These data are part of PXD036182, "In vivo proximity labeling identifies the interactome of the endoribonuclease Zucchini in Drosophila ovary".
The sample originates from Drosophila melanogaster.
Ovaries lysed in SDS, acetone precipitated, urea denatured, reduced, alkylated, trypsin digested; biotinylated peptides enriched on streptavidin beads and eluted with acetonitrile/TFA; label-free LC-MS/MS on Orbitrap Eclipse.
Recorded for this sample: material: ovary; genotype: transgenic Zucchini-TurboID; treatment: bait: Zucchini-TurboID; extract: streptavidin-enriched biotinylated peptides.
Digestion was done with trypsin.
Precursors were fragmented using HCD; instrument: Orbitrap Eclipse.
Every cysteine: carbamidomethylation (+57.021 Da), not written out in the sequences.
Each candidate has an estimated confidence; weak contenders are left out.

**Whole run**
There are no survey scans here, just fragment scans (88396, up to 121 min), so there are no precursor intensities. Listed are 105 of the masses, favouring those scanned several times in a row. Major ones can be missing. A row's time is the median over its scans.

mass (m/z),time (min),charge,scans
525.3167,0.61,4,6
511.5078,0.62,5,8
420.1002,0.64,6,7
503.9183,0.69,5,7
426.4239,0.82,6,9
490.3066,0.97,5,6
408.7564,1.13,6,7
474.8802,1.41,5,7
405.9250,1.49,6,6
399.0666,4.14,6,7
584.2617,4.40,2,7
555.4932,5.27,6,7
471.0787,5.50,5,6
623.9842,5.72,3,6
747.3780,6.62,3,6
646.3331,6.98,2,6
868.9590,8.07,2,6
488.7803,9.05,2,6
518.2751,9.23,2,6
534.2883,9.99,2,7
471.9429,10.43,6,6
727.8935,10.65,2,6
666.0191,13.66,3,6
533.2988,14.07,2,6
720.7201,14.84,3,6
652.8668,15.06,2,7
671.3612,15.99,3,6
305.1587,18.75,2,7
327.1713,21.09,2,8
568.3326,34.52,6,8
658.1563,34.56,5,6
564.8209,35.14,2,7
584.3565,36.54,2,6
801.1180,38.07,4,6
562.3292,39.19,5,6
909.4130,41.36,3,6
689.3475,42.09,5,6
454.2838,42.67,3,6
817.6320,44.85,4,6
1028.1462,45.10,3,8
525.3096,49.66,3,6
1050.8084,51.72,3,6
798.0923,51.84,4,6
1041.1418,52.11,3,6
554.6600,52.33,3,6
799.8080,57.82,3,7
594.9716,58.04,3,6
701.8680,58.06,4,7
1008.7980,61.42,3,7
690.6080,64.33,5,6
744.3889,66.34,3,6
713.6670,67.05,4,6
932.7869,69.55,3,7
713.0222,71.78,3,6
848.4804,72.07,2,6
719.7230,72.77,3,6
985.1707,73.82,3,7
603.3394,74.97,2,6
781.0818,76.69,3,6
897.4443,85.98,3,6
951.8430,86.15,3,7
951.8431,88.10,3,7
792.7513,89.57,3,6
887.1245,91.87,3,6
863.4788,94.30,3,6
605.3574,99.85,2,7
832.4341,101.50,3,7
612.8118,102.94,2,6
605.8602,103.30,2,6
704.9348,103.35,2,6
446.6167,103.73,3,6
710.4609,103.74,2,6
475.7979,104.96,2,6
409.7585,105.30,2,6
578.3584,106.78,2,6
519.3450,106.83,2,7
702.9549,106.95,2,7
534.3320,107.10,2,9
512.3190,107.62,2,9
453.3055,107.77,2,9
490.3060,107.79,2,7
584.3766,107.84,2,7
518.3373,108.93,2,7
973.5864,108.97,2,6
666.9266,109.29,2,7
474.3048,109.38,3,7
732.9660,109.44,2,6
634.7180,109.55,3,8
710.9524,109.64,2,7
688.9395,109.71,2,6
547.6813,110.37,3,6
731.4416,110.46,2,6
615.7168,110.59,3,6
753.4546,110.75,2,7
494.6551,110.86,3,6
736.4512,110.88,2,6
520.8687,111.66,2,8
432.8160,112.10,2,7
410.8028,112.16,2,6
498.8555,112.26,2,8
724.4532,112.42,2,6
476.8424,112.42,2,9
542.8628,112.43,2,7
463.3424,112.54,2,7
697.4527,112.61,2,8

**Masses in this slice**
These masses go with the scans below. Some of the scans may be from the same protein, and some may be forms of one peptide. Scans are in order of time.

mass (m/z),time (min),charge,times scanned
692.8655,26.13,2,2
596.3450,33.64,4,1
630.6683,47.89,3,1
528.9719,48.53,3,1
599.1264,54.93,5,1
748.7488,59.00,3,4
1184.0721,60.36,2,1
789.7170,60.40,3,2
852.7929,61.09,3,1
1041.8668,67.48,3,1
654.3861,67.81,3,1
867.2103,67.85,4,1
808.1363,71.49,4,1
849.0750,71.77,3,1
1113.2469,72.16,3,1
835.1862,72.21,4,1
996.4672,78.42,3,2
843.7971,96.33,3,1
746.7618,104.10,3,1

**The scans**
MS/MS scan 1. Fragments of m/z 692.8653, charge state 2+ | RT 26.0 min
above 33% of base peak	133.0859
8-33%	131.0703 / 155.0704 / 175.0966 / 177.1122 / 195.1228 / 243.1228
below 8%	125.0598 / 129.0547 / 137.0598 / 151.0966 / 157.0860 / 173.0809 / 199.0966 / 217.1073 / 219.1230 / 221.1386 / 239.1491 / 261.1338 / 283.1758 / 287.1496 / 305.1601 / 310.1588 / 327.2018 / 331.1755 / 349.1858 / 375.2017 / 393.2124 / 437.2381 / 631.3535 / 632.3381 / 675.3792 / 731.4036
First choice: LADK(+226.08)VEASLGR
Estimated probability: 40%
Protein: RE45833p (Fundc1, Q9VL16), if the peptide is right
Fragment assignments: y6 = 632.3381 | y7 = 731.4036

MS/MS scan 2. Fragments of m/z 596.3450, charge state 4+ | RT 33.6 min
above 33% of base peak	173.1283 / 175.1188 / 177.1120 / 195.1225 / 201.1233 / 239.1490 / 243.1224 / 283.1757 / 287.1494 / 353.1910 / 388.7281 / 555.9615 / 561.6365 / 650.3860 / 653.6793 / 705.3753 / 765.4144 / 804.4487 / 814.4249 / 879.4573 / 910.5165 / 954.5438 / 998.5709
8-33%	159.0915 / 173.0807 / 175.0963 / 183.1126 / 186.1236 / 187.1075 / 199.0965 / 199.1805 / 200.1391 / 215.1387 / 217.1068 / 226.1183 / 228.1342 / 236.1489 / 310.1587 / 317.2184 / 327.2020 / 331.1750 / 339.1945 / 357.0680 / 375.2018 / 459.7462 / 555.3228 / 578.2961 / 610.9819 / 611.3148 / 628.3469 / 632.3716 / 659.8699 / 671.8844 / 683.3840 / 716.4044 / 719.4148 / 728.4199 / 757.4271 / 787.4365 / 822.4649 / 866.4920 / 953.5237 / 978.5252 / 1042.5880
First choice: LSGGKLLTQSKTQLLMQALHSK
Estimated probability: 90%
Protein: RE25260p (CG2396, Q8SXT6)
Fragment assignments: a2 = 173.1283 | b2-H2O = 183.1126 | b2 = 201.1233 | y3-H2O = 353.1910 | y5 = 555.3228 | b13++ = 671.8844 | y6 = 683.3840 | b14-H2O++ = 719.4148 | b14++ = 728.4199 | y7 = 814.4249

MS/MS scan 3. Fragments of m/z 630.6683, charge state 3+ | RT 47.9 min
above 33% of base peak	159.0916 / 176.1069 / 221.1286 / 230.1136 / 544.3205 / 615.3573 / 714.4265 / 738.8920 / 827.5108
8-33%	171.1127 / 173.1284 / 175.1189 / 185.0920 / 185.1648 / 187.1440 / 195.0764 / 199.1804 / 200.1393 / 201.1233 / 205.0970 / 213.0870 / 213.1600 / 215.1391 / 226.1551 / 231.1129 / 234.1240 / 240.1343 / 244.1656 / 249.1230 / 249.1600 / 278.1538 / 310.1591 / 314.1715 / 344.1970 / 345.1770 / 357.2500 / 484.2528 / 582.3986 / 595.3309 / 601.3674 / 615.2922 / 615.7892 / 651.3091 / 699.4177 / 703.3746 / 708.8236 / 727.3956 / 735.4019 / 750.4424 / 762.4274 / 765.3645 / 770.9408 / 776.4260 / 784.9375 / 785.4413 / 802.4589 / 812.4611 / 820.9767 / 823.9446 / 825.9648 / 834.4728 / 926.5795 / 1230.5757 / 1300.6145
First choice: SGSCTALTWVLVAGSRPK
Estimated probability: 90%
Protein: RE25260p (CG2396, Q8SXT6)
Fragment assignments: imm. W = 159.0916 | y2-H2O = 226.1551 | y2 = 244.1656 | y5 = 544.3205 | y6 = 615.3573 | y13++ = 699.4177 | y7 = 714.4265 | y8 = 827.5108 | y9 = 926.5795

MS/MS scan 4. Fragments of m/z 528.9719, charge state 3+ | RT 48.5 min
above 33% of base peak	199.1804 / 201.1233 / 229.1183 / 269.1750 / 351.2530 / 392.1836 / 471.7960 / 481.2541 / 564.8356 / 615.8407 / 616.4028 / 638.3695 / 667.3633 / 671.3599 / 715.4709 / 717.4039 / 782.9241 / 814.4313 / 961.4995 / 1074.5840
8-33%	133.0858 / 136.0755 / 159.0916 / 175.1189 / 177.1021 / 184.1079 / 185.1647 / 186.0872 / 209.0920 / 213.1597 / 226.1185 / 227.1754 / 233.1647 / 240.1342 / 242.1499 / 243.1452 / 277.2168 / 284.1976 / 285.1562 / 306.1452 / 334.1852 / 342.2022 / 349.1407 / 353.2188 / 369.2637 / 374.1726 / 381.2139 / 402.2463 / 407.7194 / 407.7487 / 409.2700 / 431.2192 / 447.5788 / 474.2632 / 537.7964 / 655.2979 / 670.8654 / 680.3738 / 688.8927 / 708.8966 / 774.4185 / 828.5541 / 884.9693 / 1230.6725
First choice: LLQGVIFFHQNLR
Estimated probability: 99%
Protein: LD38858p (Dmel\CG15445, Q9VRF3)
Fragment assignments: y1 = 175.1189 | a2 = 199.1804 | b2 = 227.1754 | int(QGV) = 285.1562 | y5++ = 334.1852 | y3 = 402.2463 | y6++ = 407.7194 | y7++ = 481.2541 | y8++ = 537.7964 | y10++ = 615.8407 | y5 = 667.3633 | y11-NH3++ = 671.3599 | y6 = 814.4313 | y7 = 961.4995 | y8 = 1074.5840 | y10 = 1230.6725
Looks chimeric with: DLIVATIALK, 2+, precursor 528.84. Ions: b2 = 229.1183 | b3 = 342.2022 | y6 = 616.4028 | y7 = 715.4709 | y8 = 828.5541

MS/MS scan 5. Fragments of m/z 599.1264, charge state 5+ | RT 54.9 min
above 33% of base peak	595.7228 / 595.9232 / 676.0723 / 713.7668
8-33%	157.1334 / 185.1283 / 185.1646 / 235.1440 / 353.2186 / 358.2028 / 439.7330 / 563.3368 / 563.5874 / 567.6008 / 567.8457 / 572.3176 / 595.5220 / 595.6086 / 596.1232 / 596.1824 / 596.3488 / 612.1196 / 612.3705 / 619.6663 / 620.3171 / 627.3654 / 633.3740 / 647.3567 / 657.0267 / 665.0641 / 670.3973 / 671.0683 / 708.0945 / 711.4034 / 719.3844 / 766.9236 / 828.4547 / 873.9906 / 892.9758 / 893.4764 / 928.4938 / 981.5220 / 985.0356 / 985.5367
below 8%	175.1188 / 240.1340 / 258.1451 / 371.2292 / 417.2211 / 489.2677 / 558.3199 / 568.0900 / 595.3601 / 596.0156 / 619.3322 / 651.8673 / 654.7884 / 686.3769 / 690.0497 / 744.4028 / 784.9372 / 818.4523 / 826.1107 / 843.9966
First choice: EMKKPFYVLAESFKFSRLYPLNQR
Estimated probability: 98%
Protein: Translation initiation factor eIF2B subunit alpha (eIF2Balpha, Q9VAD4)
Fragment assignments: y1 = 175.1188 | y3 = 417.2211 | p-H2O^5 = 595.5220 | p-NH3^5 = 595.7228 | p-NH3^5 M+1 = 595.9232 | p-NH3^5 M+2 = 596.1232 | y15+++ = 619.3322 | y15+++ M+1 = 619.6663 | y10++ = 647.3567 | y16+++ = 657.0267 | y17+++ = 690.0497 | y11++ = 711.4034 | y18+++ = 744.4028 | y12++ = 784.9372 | y13++ = 828.4547 | y14++ = 892.9758 | y14++ M+1 = 893.4764 | y15++ = 928.4938 | y16++ = 985.0356 | y16++ M+1 = 985.5367

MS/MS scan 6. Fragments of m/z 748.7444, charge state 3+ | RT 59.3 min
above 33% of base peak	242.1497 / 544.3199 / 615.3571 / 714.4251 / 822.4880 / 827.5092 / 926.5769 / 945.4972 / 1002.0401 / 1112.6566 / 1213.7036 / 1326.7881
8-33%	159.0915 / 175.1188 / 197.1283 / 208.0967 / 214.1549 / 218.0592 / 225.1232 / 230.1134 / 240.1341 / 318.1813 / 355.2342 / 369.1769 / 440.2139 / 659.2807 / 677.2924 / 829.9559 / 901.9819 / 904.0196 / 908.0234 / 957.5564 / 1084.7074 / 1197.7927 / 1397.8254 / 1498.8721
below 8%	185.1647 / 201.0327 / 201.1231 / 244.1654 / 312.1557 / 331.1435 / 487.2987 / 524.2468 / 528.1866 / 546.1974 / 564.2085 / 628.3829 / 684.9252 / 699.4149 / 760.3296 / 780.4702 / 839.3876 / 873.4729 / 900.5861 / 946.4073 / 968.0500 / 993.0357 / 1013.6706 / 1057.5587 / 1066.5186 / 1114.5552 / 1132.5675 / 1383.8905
Against scan 3, the neutral mass is about 354.23 Da heavier. Recurring here: scan 3's y2, y5, y6, y7, y8, y9 and y13++.
First choice: LQLSGSCTALTWVLVAGSRPK
Estimated probability: 99%
Protein: RE25260p (CG2396, Q8SXT6)
Fragment assignments: imm. W = 159.0915 | int(LS) = 201.1231 | a2 = 214.1549 | b2-NH3 = 225.1232 | b2 = 242.1497 | y2 = 244.1654 | b3 = 355.2342 | y4 = 487.2987 | y5 = 544.3199 | y6 = 615.3571 | y13++ = 699.4149 | y7 = 714.4251 | y8 = 827.5092 | y15++ = 829.9559 | y16++ = 873.4729 | y17++ = 901.9819 | y9 = 926.5769 | y18++ = 945.4972 | y19-H2O++ = 993.0357 | y19++ = 1002.0401 | y20-NH3++ = 1057.5587 | y10 = 1112.6566 | b11-H2O = 1114.5552 | b11 = 1132.5675 | y11 = 1213.7036 | y12 = 1326.7881 | y13 = 1397.8254 | y14 = 1498.8721

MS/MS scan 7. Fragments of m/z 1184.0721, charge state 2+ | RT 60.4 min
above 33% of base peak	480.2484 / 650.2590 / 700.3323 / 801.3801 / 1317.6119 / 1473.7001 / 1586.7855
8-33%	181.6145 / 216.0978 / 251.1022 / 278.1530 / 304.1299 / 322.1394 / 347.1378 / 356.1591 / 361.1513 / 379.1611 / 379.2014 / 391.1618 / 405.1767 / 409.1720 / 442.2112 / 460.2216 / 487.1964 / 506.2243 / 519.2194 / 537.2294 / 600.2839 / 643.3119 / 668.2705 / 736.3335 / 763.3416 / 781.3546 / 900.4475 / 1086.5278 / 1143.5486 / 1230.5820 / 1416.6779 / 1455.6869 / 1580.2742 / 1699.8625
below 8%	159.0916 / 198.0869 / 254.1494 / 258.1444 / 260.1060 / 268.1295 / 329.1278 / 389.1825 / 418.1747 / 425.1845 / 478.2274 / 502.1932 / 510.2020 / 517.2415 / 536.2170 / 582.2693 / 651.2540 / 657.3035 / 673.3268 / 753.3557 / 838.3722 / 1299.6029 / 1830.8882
First choice: SAYSQMLIGVSSGWVTGYTTMK
Estimated probability: 99%
Protein: RE45833p (Fundc1, Q9VL16)
Fragment assignments: imm. W = 159.0916 | int(SQ-H2O) = 198.0869 | int(SQ) = 216.0978 | int(YS) = 251.1022 | int(VTG) = 258.1444 | int(QM) = 260.1060 | y2 = 278.1530 | b3-H2O = 304.1299 | b3 = 322.1394 | int(SQM-H2O) = 329.1278 | int(SQM) = 347.1378 | int(YSQ-H2O) = 361.1513 | int(YSQ) = 379.1611 | y3 = 379.2014 | b4-H2O = 391.1618 | b4 = 409.1720 | int(SSGW) = 418.1747 | int(SQML) = 460.2216 | y4 = 480.2484 | int(YSQM) = 510.2020 | b5-H2O = 519.2194 | b5 = 537.2294 | y5 = 643.3119 | b6-H2O = 650.2590 | b6 = 668.2705 | y6 = 700.3323 | a7 = 753.3557 | b7-H2O = 763.3416 | b7 = 781.3546 | y7 = 801.3801 | y8 = 900.4475 | y9 = 1086.5278 | y10 = 1143.5486 | y11 = 1230.5820 | y12-H2O = 1299.6029 | y12 = 1317.6119 | y13 = 1416.6779 | y14-H2O = 1455.6869 | y14 = 1473.7001 | y15 = 1586.7855 | y16 = 1699.8625

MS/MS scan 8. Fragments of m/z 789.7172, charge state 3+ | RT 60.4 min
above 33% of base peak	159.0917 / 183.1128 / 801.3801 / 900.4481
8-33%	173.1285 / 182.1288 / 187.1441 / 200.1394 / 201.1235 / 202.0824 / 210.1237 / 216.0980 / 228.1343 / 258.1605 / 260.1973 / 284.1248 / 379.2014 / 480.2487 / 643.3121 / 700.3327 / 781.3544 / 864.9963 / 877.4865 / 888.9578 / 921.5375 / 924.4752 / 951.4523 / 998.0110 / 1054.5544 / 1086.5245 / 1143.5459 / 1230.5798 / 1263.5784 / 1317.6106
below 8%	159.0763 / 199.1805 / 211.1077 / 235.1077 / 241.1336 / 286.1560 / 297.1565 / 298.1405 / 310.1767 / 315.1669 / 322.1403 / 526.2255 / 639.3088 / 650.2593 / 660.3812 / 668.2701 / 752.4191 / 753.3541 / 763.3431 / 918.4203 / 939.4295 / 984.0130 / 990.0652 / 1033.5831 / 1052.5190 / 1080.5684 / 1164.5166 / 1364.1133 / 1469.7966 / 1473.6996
Same neutral mass as scan 7, in a different charge state and at about the same time. Shared peaks include that scan's y6, y7, y8, y9, y10, y11, y12 and y14.
First choice: SAYSQMLIGVSSGWVTGYTTMK
Estimated probability: 99%
Protein: RE45833p (Fundc1, Q9VL16)
Fragment assignments: b2 = 159.0763 | imm. W = 159.0917 | int(VT-CO) = 173.1285 | int(VT-H2O) = 183.1128 | int(VT) = 201.1235 | int(SQ) = 216.0980 | int(AY) = 235.1077 | int(WV-CO) = 258.1605 | int(WV) = 286.1560 | b3 = 322.1403 | y3 = 379.2014 | y4 = 480.2487 | y5 = 643.3121 | b6-H2O = 650.2593 | b6 = 668.2701 | y6 = 700.3327 | a7 = 753.3541 | b7-H2O = 763.3431 | b7 = 781.3544 | y7 = 801.3801 | y8 = 900.4481 | b9 = 951.4523 | y9 = 1086.5245 | y10 = 1143.5459 | y11 = 1230.5798 | y12 = 1317.6106 | y14 = 1473.6996

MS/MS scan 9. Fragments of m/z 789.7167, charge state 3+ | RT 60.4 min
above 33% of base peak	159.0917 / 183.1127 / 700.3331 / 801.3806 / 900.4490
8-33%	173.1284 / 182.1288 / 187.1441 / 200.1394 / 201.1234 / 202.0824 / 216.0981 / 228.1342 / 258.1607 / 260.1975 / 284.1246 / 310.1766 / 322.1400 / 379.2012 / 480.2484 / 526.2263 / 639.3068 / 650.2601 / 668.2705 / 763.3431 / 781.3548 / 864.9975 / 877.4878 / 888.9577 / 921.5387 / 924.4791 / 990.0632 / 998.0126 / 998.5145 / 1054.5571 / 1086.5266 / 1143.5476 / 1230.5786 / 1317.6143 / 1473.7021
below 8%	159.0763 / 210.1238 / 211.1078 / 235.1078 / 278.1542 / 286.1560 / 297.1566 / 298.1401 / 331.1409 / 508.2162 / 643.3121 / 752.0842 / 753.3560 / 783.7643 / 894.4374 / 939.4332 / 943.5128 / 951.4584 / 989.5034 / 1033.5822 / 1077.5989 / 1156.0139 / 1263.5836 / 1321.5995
Same neutral mass as scan 7, in a different charge state and at about the same time. Recurring here: scan 7's y6, y7, y8, y9, y10, y11, y12 and y14.
First choice: SAYSQMLIGVSSGWVTGYTTMK
Estimated probability: 99%
Protein: RE45833p (Fundc1, Q9VL16)
Fragment assignments: b2 = 159.0763 | imm. W = 159.0917 | int(VT-CO) = 173.1284 | int(VT-H2O) = 183.1127 | int(VT) = 201.1234 | int(SQ) = 216.0981 | int(AY) = 235.1078 | int(WV-CO) = 258.1607 | y2 = 278.1542 | int(WV) = 286.1560 | b3 = 322.1400 | int(SGW) = 331.1409 | y3 = 379.2012 | y4 = 480.2484 | y5 = 643.3121 | b6-H2O = 650.2601 | b6 = 668.2705 | y6 = 700.3331 | a7 = 753.3560 | b7-H2O = 763.3431 | b7 = 781.3548 | y7 = 801.3806 | b8 = 894.4374 | y8 = 900.4490 | b9 = 951.4584 | y9 = 1086.5266 | y10 = 1143.5476 | y11 = 1230.5786 | y12 = 1317.6143 | y14 = 1473.7021

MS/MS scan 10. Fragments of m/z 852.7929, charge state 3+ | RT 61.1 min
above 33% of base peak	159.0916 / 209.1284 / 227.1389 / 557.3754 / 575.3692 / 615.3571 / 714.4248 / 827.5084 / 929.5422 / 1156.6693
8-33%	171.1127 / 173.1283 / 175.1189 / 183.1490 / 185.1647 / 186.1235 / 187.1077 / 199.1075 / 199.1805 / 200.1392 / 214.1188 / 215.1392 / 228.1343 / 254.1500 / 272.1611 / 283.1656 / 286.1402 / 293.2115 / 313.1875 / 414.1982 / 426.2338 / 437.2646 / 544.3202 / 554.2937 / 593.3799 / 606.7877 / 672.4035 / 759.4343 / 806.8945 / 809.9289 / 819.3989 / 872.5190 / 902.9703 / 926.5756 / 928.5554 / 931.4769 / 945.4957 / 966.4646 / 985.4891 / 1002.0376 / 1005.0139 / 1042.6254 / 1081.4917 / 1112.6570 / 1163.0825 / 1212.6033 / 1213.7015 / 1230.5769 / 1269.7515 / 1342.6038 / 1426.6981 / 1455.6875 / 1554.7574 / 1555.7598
Compared with scan 6, the neutral mass is about 312.15 Da heavier. Shared peaks include that scan's y6, y7, y8, y9, y10, y11, y18++ and y19++. Shifted by that mass: that scan's b2 to 554.2937 (b5 here).
First choice: TPNLQLSGSCTALTWVLVAGSRPK
Estimated probability: 99%
Protein: RE25260p (CG2396, Q8SXT6)
Fragment assignments: imm. W = 159.0916 | a2 = 171.1127 | b2 = 199.1075 | y2-NH3 = 227.1389 | int(VAG) = 228.1343 | b4 = 426.2338 | y5 = 544.3202 | b5 = 554.2937 | y6 = 615.3571 | y7 = 714.4248 | y8 = 827.5084 | y9 = 926.5756 | y18++ = 945.4957 | y19++ = 1002.0376 | y10 = 1112.6570 | y11 = 1213.7015 | b12 = 1230.5769 | b14-H2O = 1426.6981

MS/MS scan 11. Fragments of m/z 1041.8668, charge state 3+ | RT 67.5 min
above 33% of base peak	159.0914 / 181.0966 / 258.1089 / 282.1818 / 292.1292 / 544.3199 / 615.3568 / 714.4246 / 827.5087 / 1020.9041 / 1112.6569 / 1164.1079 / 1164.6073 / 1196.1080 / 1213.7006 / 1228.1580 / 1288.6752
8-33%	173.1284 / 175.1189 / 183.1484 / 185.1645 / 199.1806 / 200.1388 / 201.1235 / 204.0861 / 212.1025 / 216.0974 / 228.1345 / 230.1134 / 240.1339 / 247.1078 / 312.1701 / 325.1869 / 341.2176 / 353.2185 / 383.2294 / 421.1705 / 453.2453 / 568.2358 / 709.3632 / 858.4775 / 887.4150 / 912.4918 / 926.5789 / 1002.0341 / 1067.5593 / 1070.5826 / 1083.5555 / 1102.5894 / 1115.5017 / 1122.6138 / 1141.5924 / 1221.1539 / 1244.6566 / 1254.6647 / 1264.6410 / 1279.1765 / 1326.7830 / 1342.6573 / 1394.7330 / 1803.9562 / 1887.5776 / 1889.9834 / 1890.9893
Compared with scan 10, this peptide measures about 567.22 Da heavier. The peaks in common include scan 10's y5, y6, y7, y8, y9, y10, y11 and y19++.
First choice: YQEFTPNLQLSGSCTALTWVLVAGSRPK
Estimated probability: 99%
Protein: RE25260p (CG2396, Q8SXT6)
Fragment assignments: imm. W = 159.0914 | int(AGS) = 216.0974 | int(VAG) = 228.1345 | b2 = 292.1292 | int(PNL) = 325.1869 | int(LVAG) = 341.2176 | b3 = 421.1705 | int(PNLQ) = 453.2453 | y5 = 544.3199 | b4 = 568.2358 | y6 = 615.3568 | y7 = 714.4246 | y8 = 827.5087 | y9 = 926.5789 | y19++ = 1002.0341 | y10 = 1112.6569 | y21++ = 1122.6138 | y11 = 1213.7006 | y23++ = 1228.1580 | y12 = 1326.7830 | y18 = 1889.9834 | y18 M+1 = 1890.9893

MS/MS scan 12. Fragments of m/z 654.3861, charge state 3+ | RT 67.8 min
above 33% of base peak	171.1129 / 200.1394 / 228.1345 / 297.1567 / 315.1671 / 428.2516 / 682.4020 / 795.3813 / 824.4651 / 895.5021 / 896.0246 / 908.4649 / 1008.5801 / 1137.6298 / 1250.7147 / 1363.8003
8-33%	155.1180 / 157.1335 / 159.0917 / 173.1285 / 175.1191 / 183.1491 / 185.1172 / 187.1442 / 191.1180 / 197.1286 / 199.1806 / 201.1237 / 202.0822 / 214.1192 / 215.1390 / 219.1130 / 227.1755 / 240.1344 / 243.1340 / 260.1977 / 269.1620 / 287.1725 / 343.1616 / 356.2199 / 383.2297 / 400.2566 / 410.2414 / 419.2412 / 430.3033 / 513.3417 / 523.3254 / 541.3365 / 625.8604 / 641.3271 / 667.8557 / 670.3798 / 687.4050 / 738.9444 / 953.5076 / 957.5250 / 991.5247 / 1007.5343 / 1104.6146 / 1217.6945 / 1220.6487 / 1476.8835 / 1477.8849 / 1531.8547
First choice: AVGGSIILLEIAHQEGLIK
Estimated probability: 99%
Protein: RE45833p (Fundc1, Q9VL16)
Fragment assignments: b2 = 171.1129 | int(SI-CO) = 173.1285 | y3++ = 187.1442 | int(II-CO) = 199.1806 | a3 = 200.1394 | int(SI) = 201.1237 | int(GGS) = 202.0822 | int(VGG) = 214.1192 | int(LE-CO) = 215.1390 | int(II) = 227.1755 | b3 = 228.1345 | int(LE) = 243.1340 | y2 = 260.1977 | int(GGSI) = 315.1671 | int(LLE) = 356.2199 | y4 = 430.3033 | y5-H2O = 541.3365 | y11++ = 625.8604 | y6-NH3 = 670.3798 | y12++ = 682.4020 | y6 = 687.4050 | y13++ = 738.9444 | y7 = 824.4651 | y8 = 895.5021 | y17++ = 896.0246 | y9 = 1008.5801 | y10 = 1137.6298 | y11 = 1250.7147 | y12 = 1363.8003 | y13 = 1476.8835 | y13 M+1 = 1477.8849 | b15 = 1531.8547

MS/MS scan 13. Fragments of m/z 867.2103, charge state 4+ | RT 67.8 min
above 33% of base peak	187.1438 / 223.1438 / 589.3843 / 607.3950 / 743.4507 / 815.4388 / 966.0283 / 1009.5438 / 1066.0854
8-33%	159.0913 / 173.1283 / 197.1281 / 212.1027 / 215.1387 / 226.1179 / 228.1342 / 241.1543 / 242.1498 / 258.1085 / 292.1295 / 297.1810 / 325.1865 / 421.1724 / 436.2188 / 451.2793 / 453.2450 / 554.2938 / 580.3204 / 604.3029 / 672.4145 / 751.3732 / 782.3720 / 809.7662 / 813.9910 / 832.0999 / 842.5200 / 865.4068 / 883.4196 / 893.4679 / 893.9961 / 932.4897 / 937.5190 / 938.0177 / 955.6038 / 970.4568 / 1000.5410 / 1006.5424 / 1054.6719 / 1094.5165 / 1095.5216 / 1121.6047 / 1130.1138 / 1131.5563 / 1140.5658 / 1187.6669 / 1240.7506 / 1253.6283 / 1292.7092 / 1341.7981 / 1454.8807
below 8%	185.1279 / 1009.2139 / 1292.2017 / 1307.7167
First choice: TLYQEFTPNLQLSGSCTALTWVLVAGSRPKK
Estimated probability: 99%
Protein: RE25260p (CG2396, Q8SXT6)
Fragment assignments: imm. W = 159.0913 | int(AL) = 185.1279 | a2 = 187.1438 | b2-H2O = 197.1281 | int(PN) = 212.1027 | b2 = 215.1387 | int(NL) = 228.1342 | int(LQ) = 242.1498 | int(QE) = 258.1085 | int(YQ) = 292.1295 | int(PNL) = 325.1865 | int(YQE) = 421.1724 | int(PNLQ) = 453.2450 | y6 = 672.4145 | y7 = 743.4507 | b6 = 782.3720 | y15++ = 813.9910 | y8 = 842.5200 | b7-H2O = 865.4068 | b7 = 883.4196 | y16++ = 893.9961 | y17++ = 937.5190 | y17++ M+1 = 938.0177 | y9 = 955.6038 | y18++ = 966.0283 | y19-H2O++ = 1000.5410 | y19++ = 1009.5438 | y10 = 1054.6719 | y20++ = 1066.0854 | b9 = 1094.5165 | b9 M+1 = 1095.5216 | y21-NH3++ = 1121.6047 | y21++ = 1130.1138 | y11 = 1240.7506 | y24++ = 1292.2017 | y24++ M+1 = 1292.7092 | y12 = 1341.7981 | y13 = 1454.8807

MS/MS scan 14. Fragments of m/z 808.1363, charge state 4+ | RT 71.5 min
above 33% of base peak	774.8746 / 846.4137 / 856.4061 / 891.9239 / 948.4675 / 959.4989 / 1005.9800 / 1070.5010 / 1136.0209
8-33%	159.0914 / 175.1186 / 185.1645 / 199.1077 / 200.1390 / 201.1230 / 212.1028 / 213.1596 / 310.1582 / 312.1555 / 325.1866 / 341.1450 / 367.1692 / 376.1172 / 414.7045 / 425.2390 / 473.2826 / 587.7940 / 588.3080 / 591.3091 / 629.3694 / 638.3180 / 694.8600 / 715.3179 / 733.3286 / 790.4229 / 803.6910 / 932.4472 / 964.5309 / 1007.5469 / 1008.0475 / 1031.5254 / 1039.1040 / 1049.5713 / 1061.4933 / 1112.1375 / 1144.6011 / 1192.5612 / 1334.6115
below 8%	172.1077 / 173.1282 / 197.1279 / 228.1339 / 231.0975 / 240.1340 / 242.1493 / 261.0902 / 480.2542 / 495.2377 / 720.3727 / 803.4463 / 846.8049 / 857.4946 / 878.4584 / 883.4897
First choice: NKASACTLLMEDLAYCLTSEVRDDGQLR
Estimated probability: 99%
Protein: RE25260p (CG2396, Q8SXT6)
Fragment assignments: y1 = 175.1186 | int(KA) = 200.1390 | int(QL) = 242.1493 | int(ME) = 261.0902 | b7++ = 367.1692 | int(MED) = 376.1172 | b8-H2O++ = 414.7045 | y4 = 473.2826 | b9++ = 480.2542 | y10++ = 587.7940 | y5 = 588.3080 | y11++ = 638.3180 | y12++ = 694.8600 | b7-H2O = 715.3179 | b7 = 733.3286 | y13++ = 774.8746 | b8 = 846.4137 | y14++ = 856.4061 | y15++ = 891.9239 | y16++ = 948.4675 | b9 = 959.4989 | y17++ = 1005.9800 | y18-H2O++ = 1061.4933 | y18++ = 1070.5010 | y19++ = 1136.0209 | y20++ = 1192.5612 | b12 = 1334.6115

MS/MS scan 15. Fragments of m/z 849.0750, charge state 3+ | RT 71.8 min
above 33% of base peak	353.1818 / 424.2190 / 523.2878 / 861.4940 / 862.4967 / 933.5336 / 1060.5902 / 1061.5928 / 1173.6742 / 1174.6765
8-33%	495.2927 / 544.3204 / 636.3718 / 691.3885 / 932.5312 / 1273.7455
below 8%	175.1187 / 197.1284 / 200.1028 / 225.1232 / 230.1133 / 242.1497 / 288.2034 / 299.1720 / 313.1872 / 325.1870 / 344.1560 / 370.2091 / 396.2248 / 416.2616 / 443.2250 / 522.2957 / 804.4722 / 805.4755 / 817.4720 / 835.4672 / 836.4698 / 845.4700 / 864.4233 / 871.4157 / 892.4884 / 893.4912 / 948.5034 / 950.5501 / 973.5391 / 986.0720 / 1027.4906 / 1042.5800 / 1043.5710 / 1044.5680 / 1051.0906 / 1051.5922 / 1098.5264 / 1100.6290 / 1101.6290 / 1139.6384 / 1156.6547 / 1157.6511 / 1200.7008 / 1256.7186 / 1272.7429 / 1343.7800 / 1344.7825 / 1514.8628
First choice: NKASACTLLMEDLAYCLTSEVR
Estimated probability: 60%
Protein: RE25260p (CG2396, Q8SXT6), if the peptide is right
Fragment assignments: y1 = 175.1187 | y7 = 864.4233 | y8 = 1027.4906 | y9 = 1098.5264

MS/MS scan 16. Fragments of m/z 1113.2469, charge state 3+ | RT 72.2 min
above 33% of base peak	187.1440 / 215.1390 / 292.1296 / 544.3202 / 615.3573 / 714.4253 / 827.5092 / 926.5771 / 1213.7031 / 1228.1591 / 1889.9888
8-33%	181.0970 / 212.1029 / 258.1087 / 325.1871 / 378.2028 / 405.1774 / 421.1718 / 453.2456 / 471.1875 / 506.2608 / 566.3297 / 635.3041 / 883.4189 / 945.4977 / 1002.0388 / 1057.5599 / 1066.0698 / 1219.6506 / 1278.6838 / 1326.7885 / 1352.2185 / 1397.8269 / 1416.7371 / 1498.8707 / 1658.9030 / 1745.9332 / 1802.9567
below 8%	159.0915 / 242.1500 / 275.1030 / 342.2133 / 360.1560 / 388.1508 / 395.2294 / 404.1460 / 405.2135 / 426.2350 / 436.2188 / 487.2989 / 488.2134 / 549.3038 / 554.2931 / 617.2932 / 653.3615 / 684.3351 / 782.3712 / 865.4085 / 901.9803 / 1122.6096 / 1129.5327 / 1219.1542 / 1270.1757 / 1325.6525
Against scan 13, this peptide measures about 128.09 Da lighter. The peaks in common include scan 13's b2, b6 and b7. Moved by the same mass: that scan's y6 to 544.3202 (y5 here), y7 to 615.3573 (y6 here), y8 to 714.4253 (y7 here), y9 to 827.5092 (y8 here), y10 to 926.5771 (y9 here).
First choice: TLYQEFTPNLQLSGSCTALTWVLVAGSRPK
Estimated probability: 99%
Protein: RE25260p (CG2396, Q8SXT6)
Fragment assignments: imm. W = 159.0915 | a2 = 187.1440 | int(PN) = 212.1029 | b2 = 215.1390 | int(LQ) = 242.1500 | int(QE) = 258.1087 | int(YQ) = 292.1296 | int(PNL) = 325.1871 | b3 = 378.2028 | int(QEF) = 405.1774 | int(LYQ) = 405.2135 | int(YQE) = 421.1718 | int(TPNL) = 426.2350 | int(PNLQ) = 453.2456 | y4 = 487.2989 | b4 = 506.2608 | y5 = 544.3202 | int(PNLQL) = 566.3297 | y6 = 615.3573 | b5-H2O = 617.2932 | b5 = 635.3041 | int(PNLQLS) = 653.3615 | y7 = 714.4253 | b6 = 782.3712 | y8 = 827.5092 | b7-H2O = 865.4085 | b7 = 883.4189 | y17++ = 901.9803 | y9 = 926.5771 | y18++ = 945.4977 | y19++ = 1002.0388 | y20-NH3++ = 1057.5599 | y20++ = 1066.0698 | y21++ = 1122.6096 | y11 = 1213.7031 | y23-H2O++ = 1219.1542 | y23-NH3++ = 1219.6506 | y23++ = 1228.1591 | y24-NH3++ = 1270.1757 | y24++ = 1278.6838 | y12 = 1326.7885 | y25++ = 1352.2185 | y13 = 1397.8269 | y26++ = 1416.7371 | y14 = 1498.8707 | y15 = 1658.9030 | y16 = 1745.9332 | y17 = 1802.9567 | y18 = 1889.9888

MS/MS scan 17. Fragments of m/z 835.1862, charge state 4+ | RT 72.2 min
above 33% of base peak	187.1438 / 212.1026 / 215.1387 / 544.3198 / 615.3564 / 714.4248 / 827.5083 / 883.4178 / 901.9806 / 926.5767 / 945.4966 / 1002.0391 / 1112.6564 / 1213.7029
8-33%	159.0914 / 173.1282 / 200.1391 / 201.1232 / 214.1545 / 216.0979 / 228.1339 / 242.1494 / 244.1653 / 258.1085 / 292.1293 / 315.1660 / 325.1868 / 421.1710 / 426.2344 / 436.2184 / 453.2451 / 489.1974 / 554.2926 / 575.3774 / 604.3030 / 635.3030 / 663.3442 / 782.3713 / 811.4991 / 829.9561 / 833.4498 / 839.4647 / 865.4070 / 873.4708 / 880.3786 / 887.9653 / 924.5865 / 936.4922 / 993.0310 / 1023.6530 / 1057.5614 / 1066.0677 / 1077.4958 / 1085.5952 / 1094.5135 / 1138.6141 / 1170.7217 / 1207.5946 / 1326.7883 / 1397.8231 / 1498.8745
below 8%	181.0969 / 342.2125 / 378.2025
The same neutral mass as scan 16, in a different charge state and at about the same time. The peaks in common include that scan's y11, y12, y13, y14, y17++, y18++, y19++ and y20++.
First choice: TLYQEFTPNLQLSGSCTALTWVLVAGSRPK
Estimated probability: 99%
Protein: RE25260p (CG2396, Q8SXT6)
Fragment assignments: imm. W = 159.0914 | int(LS-CO) = 173.1282 | a2 = 187.1438 | int(NL-CO) = 200.1391 | int(LS) = 201.1232 | int(PN) = 212.1026 | int(LQ-CO) = 214.1545 | b2 = 215.1387 | int(AGS) = 216.0979 | int(NL) = 228.1339 | int(LQ) = 242.1494 | y2 = 244.1653 | int(QE) = 258.1085 | int(YQ) = 292.1293 | int(VAGS) = 315.1660 | int(PNL) = 325.1868 | b3 = 378.2025 | int(YQE) = 421.1710 | int(TPNL) = 426.2344 | int(PNLQ) = 453.2451 | y5 = 544.3198 | y6 = 615.3564 | b5 = 635.3030 | y7 = 714.4248 | b6 = 782.3713 | y8 = 827.5083 | y15++ = 829.9561 | b7-H2O = 865.4070 | y16++ = 873.4708 | b7 = 883.4178 | y17++ = 901.9806 | y9 = 926.5767 | y18-H2O++ = 936.4922 | y18++ = 945.4966 | y19-H2O++ = 993.0310 | y19++ = 1002.0391 | y20-NH3++ = 1057.5614 | y20++ = 1066.0677 | b9-NH3 = 1077.4958 | b9 = 1094.5135 | y10 = 1112.6564 | b10 = 1207.5946 | y11 = 1213.7029 | y12 = 1326.7883 | y13 = 1397.8231 | y14 = 1498.8745

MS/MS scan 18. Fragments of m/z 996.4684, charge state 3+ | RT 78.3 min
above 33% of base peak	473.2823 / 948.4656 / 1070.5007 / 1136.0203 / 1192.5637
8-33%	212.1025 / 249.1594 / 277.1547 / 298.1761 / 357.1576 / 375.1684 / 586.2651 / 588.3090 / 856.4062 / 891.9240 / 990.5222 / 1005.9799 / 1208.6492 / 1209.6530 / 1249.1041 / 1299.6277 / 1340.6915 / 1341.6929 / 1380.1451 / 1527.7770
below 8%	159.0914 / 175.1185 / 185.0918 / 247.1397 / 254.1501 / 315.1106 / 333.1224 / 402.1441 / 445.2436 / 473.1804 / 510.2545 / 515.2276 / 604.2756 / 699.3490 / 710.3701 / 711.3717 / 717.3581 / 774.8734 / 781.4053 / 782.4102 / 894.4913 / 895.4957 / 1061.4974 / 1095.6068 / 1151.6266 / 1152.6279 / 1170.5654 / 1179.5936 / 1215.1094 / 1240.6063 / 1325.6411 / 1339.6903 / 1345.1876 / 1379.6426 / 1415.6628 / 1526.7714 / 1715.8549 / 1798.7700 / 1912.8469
Compared with scan 14, this peptide measures about 242.13 Da lighter. Shared peaks include that scan's y13++, y14++, y15++, y16++, y17++, y18++, y19++ and y20++. Shifted by that mass: that scan's b8 to 604.2756 (b6 here), b9 to 717.3581 (b7 here).
First choice: ASACTLLMEDLAYCLTSEVRDDGQLR
Estimated probability: 99%
Protein: RE25260p (CG2396, Q8SXT6)
Fragment assignments: y1 = 175.1185 | b3-H2O = 212.1025 | int(ACT-H2O) = 315.1106 | int(ACT) = 333.1224 | int(CTL-H2O) = 357.1576 | int(CTL) = 375.1684 | b5-H2O = 473.1804 | y4 = 473.2823 | b6-H2O = 586.2651 | y5 = 588.3090 | b6 = 604.2756 | b7-H2O = 699.3490 | b7 = 717.3581 | y13++ = 774.8734 | y14++ = 856.4062 | y15++ = 891.9240 | y16++ = 948.4656 | y17++ = 1005.9799 | y18-H2O++ = 1061.4974 | y18++ = 1070.5007 | y19++ = 1136.0203 | y20++ = 1192.5637 | y21++ = 1249.1041 | y22++ = 1299.6277 | y23++ = 1379.6426 | y23++ M+1 = 1380.1451
Looks chimeric with: LYSTWMGGSILASLDTFK, 2+, precursor 995.50. Ions: b2 = 277.1547 | y4 = 510.2545 | y6 = 710.3701 | y7 = 781.4053 | y8 = 894.4913 | y11 = 1151.6266 | y12 = 1208.6492 | y13 = 1339.6903

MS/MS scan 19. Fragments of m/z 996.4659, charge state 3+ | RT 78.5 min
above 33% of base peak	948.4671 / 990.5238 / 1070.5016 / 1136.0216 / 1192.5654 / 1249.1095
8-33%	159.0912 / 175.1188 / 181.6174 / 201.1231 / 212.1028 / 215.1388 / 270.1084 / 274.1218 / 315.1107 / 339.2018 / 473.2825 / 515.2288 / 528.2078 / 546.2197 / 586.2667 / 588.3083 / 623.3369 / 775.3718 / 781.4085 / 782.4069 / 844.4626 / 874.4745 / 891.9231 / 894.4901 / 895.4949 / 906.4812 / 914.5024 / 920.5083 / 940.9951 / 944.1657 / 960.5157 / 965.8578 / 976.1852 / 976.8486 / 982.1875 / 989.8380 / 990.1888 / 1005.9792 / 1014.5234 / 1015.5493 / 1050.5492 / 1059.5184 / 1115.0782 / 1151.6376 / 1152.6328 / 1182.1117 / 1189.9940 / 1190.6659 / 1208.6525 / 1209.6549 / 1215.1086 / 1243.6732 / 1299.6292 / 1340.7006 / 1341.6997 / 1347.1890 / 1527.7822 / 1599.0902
The same precursor as scan 18 and at about the same time. Shared peaks include that scan's y15++, y16++, y17++, y18++, y19++, y20++, y21++ and y22++.
First choice: ASACTLLMEDLAYCLTSEVRDDGQLR
Estimated probability: 90%
Protein: RE25260p (CG2396, Q8SXT6)
Fragment assignments: y1 = 175.1188 | b3-H2O = 212.1028 | y4 = 473.2825 | b6-H2O = 586.2667 | y5 = 588.3083 | y15++ = 891.9231 | y16++ = 948.4671 | y17++ = 1005.9792 | y18++ = 1070.5016 | y19++ = 1136.0216 | y20++ = 1192.5654 | y21++ = 1249.1095 | y22++ = 1299.6292
Looks chimeric with: LYSTWMGGSILASLDTFK, 2+, precursor 995.50. Ions: y5 = 623.3369 | y7 = 781.4085 | y8 = 894.4901 | y12 = 1208.6525

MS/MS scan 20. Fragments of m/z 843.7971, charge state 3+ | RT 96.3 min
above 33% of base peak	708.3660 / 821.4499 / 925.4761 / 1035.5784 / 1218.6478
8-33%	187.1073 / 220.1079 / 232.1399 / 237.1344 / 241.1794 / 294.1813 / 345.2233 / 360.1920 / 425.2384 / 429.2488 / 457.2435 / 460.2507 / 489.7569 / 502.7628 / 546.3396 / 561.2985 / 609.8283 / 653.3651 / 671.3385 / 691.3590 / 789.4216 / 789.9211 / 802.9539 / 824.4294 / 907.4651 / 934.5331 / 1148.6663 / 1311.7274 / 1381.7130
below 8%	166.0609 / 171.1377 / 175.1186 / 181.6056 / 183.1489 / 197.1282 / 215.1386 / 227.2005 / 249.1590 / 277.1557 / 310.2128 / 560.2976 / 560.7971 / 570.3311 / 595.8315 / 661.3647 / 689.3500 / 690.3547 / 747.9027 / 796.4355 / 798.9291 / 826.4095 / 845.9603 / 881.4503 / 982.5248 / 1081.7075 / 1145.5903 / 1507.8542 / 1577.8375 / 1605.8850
First choice: VHPLVDYTPPVYITLLFTDLGR
Estimated probability: 99%
Protein: Translation initiation factor eIF2B subunit alpha (eIF2Balpha, Q9VAD4)
Fragment assignments: y1 = 175.1186 | int(PV) = 197.1282 | int(IT) = 215.1386 | y2 = 232.1399 | b2 = 237.1344 | int(YI-CO) = 249.1590 | int(YI) = 277.1557 | int(PPV) = 294.1813 | int(PLV) = 310.2128 | y3 = 345.2233 | int(PVY) = 360.1920 | int(PLVD) = 425.2384 | int(PPVY) = 457.2435 | y4 = 460.2507 | b9-H2O++ = 502.7628 | b5 = 546.3396 | b10++ = 560.2976 | b10++ M+1 = 560.7971 | y5 = 561.2985 | int(PPVYI) = 570.3311 | b11++ = 609.8283 | b6 = 661.3647 | int(PLVDYT) = 689.3500 | y6-H2O = 690.3547 | b12++ = 691.3590 | y6 = 708.3660 | b13++ = 747.9027 | b14-H2O++ = 789.4216 | b14-H2O++ M+1 = 789.9211 | a7 = 796.4355 | y14++ = 802.9539 | y7 = 821.4499 | b7 = 824.4294 | b15-H2O++ = 845.9603 | b8-H2O = 907.4651 | b8 = 925.4761 | y8 = 934.5331 | y9 = 1035.5784 | y10 = 1148.6663 | b11 = 1218.6478 | y11 = 1311.7274 | b12 = 1381.7130 | y13 = 1507.8542 | b14-H2O = 1577.8375

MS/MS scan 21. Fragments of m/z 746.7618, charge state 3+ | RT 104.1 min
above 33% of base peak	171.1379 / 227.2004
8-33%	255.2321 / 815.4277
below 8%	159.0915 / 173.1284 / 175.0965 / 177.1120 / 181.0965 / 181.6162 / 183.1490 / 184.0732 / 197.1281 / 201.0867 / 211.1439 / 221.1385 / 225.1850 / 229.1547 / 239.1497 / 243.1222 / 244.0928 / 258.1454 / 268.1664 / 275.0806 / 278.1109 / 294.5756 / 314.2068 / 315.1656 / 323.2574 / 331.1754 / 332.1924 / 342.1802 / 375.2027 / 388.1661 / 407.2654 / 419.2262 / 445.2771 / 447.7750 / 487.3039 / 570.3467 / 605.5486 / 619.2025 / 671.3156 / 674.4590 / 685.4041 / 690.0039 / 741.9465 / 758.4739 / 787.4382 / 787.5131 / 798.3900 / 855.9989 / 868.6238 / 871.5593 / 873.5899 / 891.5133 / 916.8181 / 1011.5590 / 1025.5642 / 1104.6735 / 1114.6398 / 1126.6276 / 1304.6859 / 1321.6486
First choice: LPLDYVNPLVNELSILLQGK
Estimated probability: 90%
Protein: RE25260p (CG2396, Q8SXT6)
Fragment assignments: a2 = 183.1490 | b2 = 211.1439 | y3-NH3 = 315.1656 | y3 = 332.1924 | y4 = 445.2771 | y7 = 758.4739 | a7 = 787.4382 | b7 = 815.4277 | y8 = 871.5593 | y16-H2O++ = 891.5133 | b9 = 1025.5642 | y10 = 1114.6398

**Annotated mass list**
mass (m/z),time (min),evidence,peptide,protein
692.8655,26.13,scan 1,LADK(+226.08)VEASLGR (only a guess),"Fundc1, if the peptide is right"
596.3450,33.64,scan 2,LSGGKLLTQSKTQLLMQALHSK,RE25260p (Q8SXT6)
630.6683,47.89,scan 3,SGSCTALTWVLVAGSRPK,RE25260p (Q8SXT6)
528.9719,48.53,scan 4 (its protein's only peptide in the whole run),LLQGVIFFHQNLR,LD38858p (Q9VRF3) (rests on one peptide)
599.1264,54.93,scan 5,EMKKPFYVLAESFKFSRLYPLNQR,eIF2Balpha
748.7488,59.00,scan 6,LQLSGSCTALTWVLVAGSRPK,RE25260p (Q8SXT6)
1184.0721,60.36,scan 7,SAYSQMLIGVSSGWVTGYTTMK,Fundc1
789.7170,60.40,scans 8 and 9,SAYSQMLIGVSSGWVTGYTTMK,Fundc1
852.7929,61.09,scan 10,TPNLQLSGSCTALTWVLVAGSRPK,RE25260p (Q8SXT6)
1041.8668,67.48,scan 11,YQEFTPNLQLSGSCTALTWVLVAGSRPK,RE25260p (Q8SXT6)
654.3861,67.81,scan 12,AVGGSIILLEIAHQEGLIK,Fundc1
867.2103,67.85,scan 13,TLYQEFTPNLQLSGSCTALTWVLVAGSRPKK,RE25260p (Q8SXT6)
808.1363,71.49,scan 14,NKASACTLLMEDLAYCLTSEVRDDGQLR,RE25260p (Q8SXT6)
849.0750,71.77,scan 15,NKASACTLLMEDLAYCLTSEVR (uncertain),"RE25260p (Q8SXT6), if the peptide is right"
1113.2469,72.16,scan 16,TLYQEFTPNLQLSGSCTALTWVLVAGSRPK,RE25260p (Q8SXT6)
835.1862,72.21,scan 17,TLYQEFTPNLQLSGSCTALTWVLVAGSRPK,RE25260p (Q8SXT6)
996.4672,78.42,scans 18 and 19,ASACTLLMEDLAYCLTSEVRDDGQLR,RE25260p (Q8SXT6)
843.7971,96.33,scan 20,VHPLVDYTPPVYITLLFTDLGR,eIF2Balpha
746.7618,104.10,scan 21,LPLDYVNPLVNELSILLQGK,RE25260p (Q8SXT6)

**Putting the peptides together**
- Scans 2, 3, 6, 10, 11, 13, 14, 16, 17, 18, 19 and 21: 10 peptides of RE25260p (CG2396, Q8SXT6). These scans cover residues 37-67, 233-260, 417-438 and 462-481 of its 620 residues. Scan 15 may belong here too.
- Scans 5 and 20: 2 peptides of Translation initiation factor eIF2B subunit alpha (eIF2Balpha, Q9VAD4). These scans cover residues 228-251 and 270-291 of its 306 residues.
- Scans 7, 8, 9 and 12: 2 peptides of RE45833p (Fundc1, Q9VL16). These scans cover residues 19-40 and 48-66 of its 156 residues. Scan 1 may belong here too.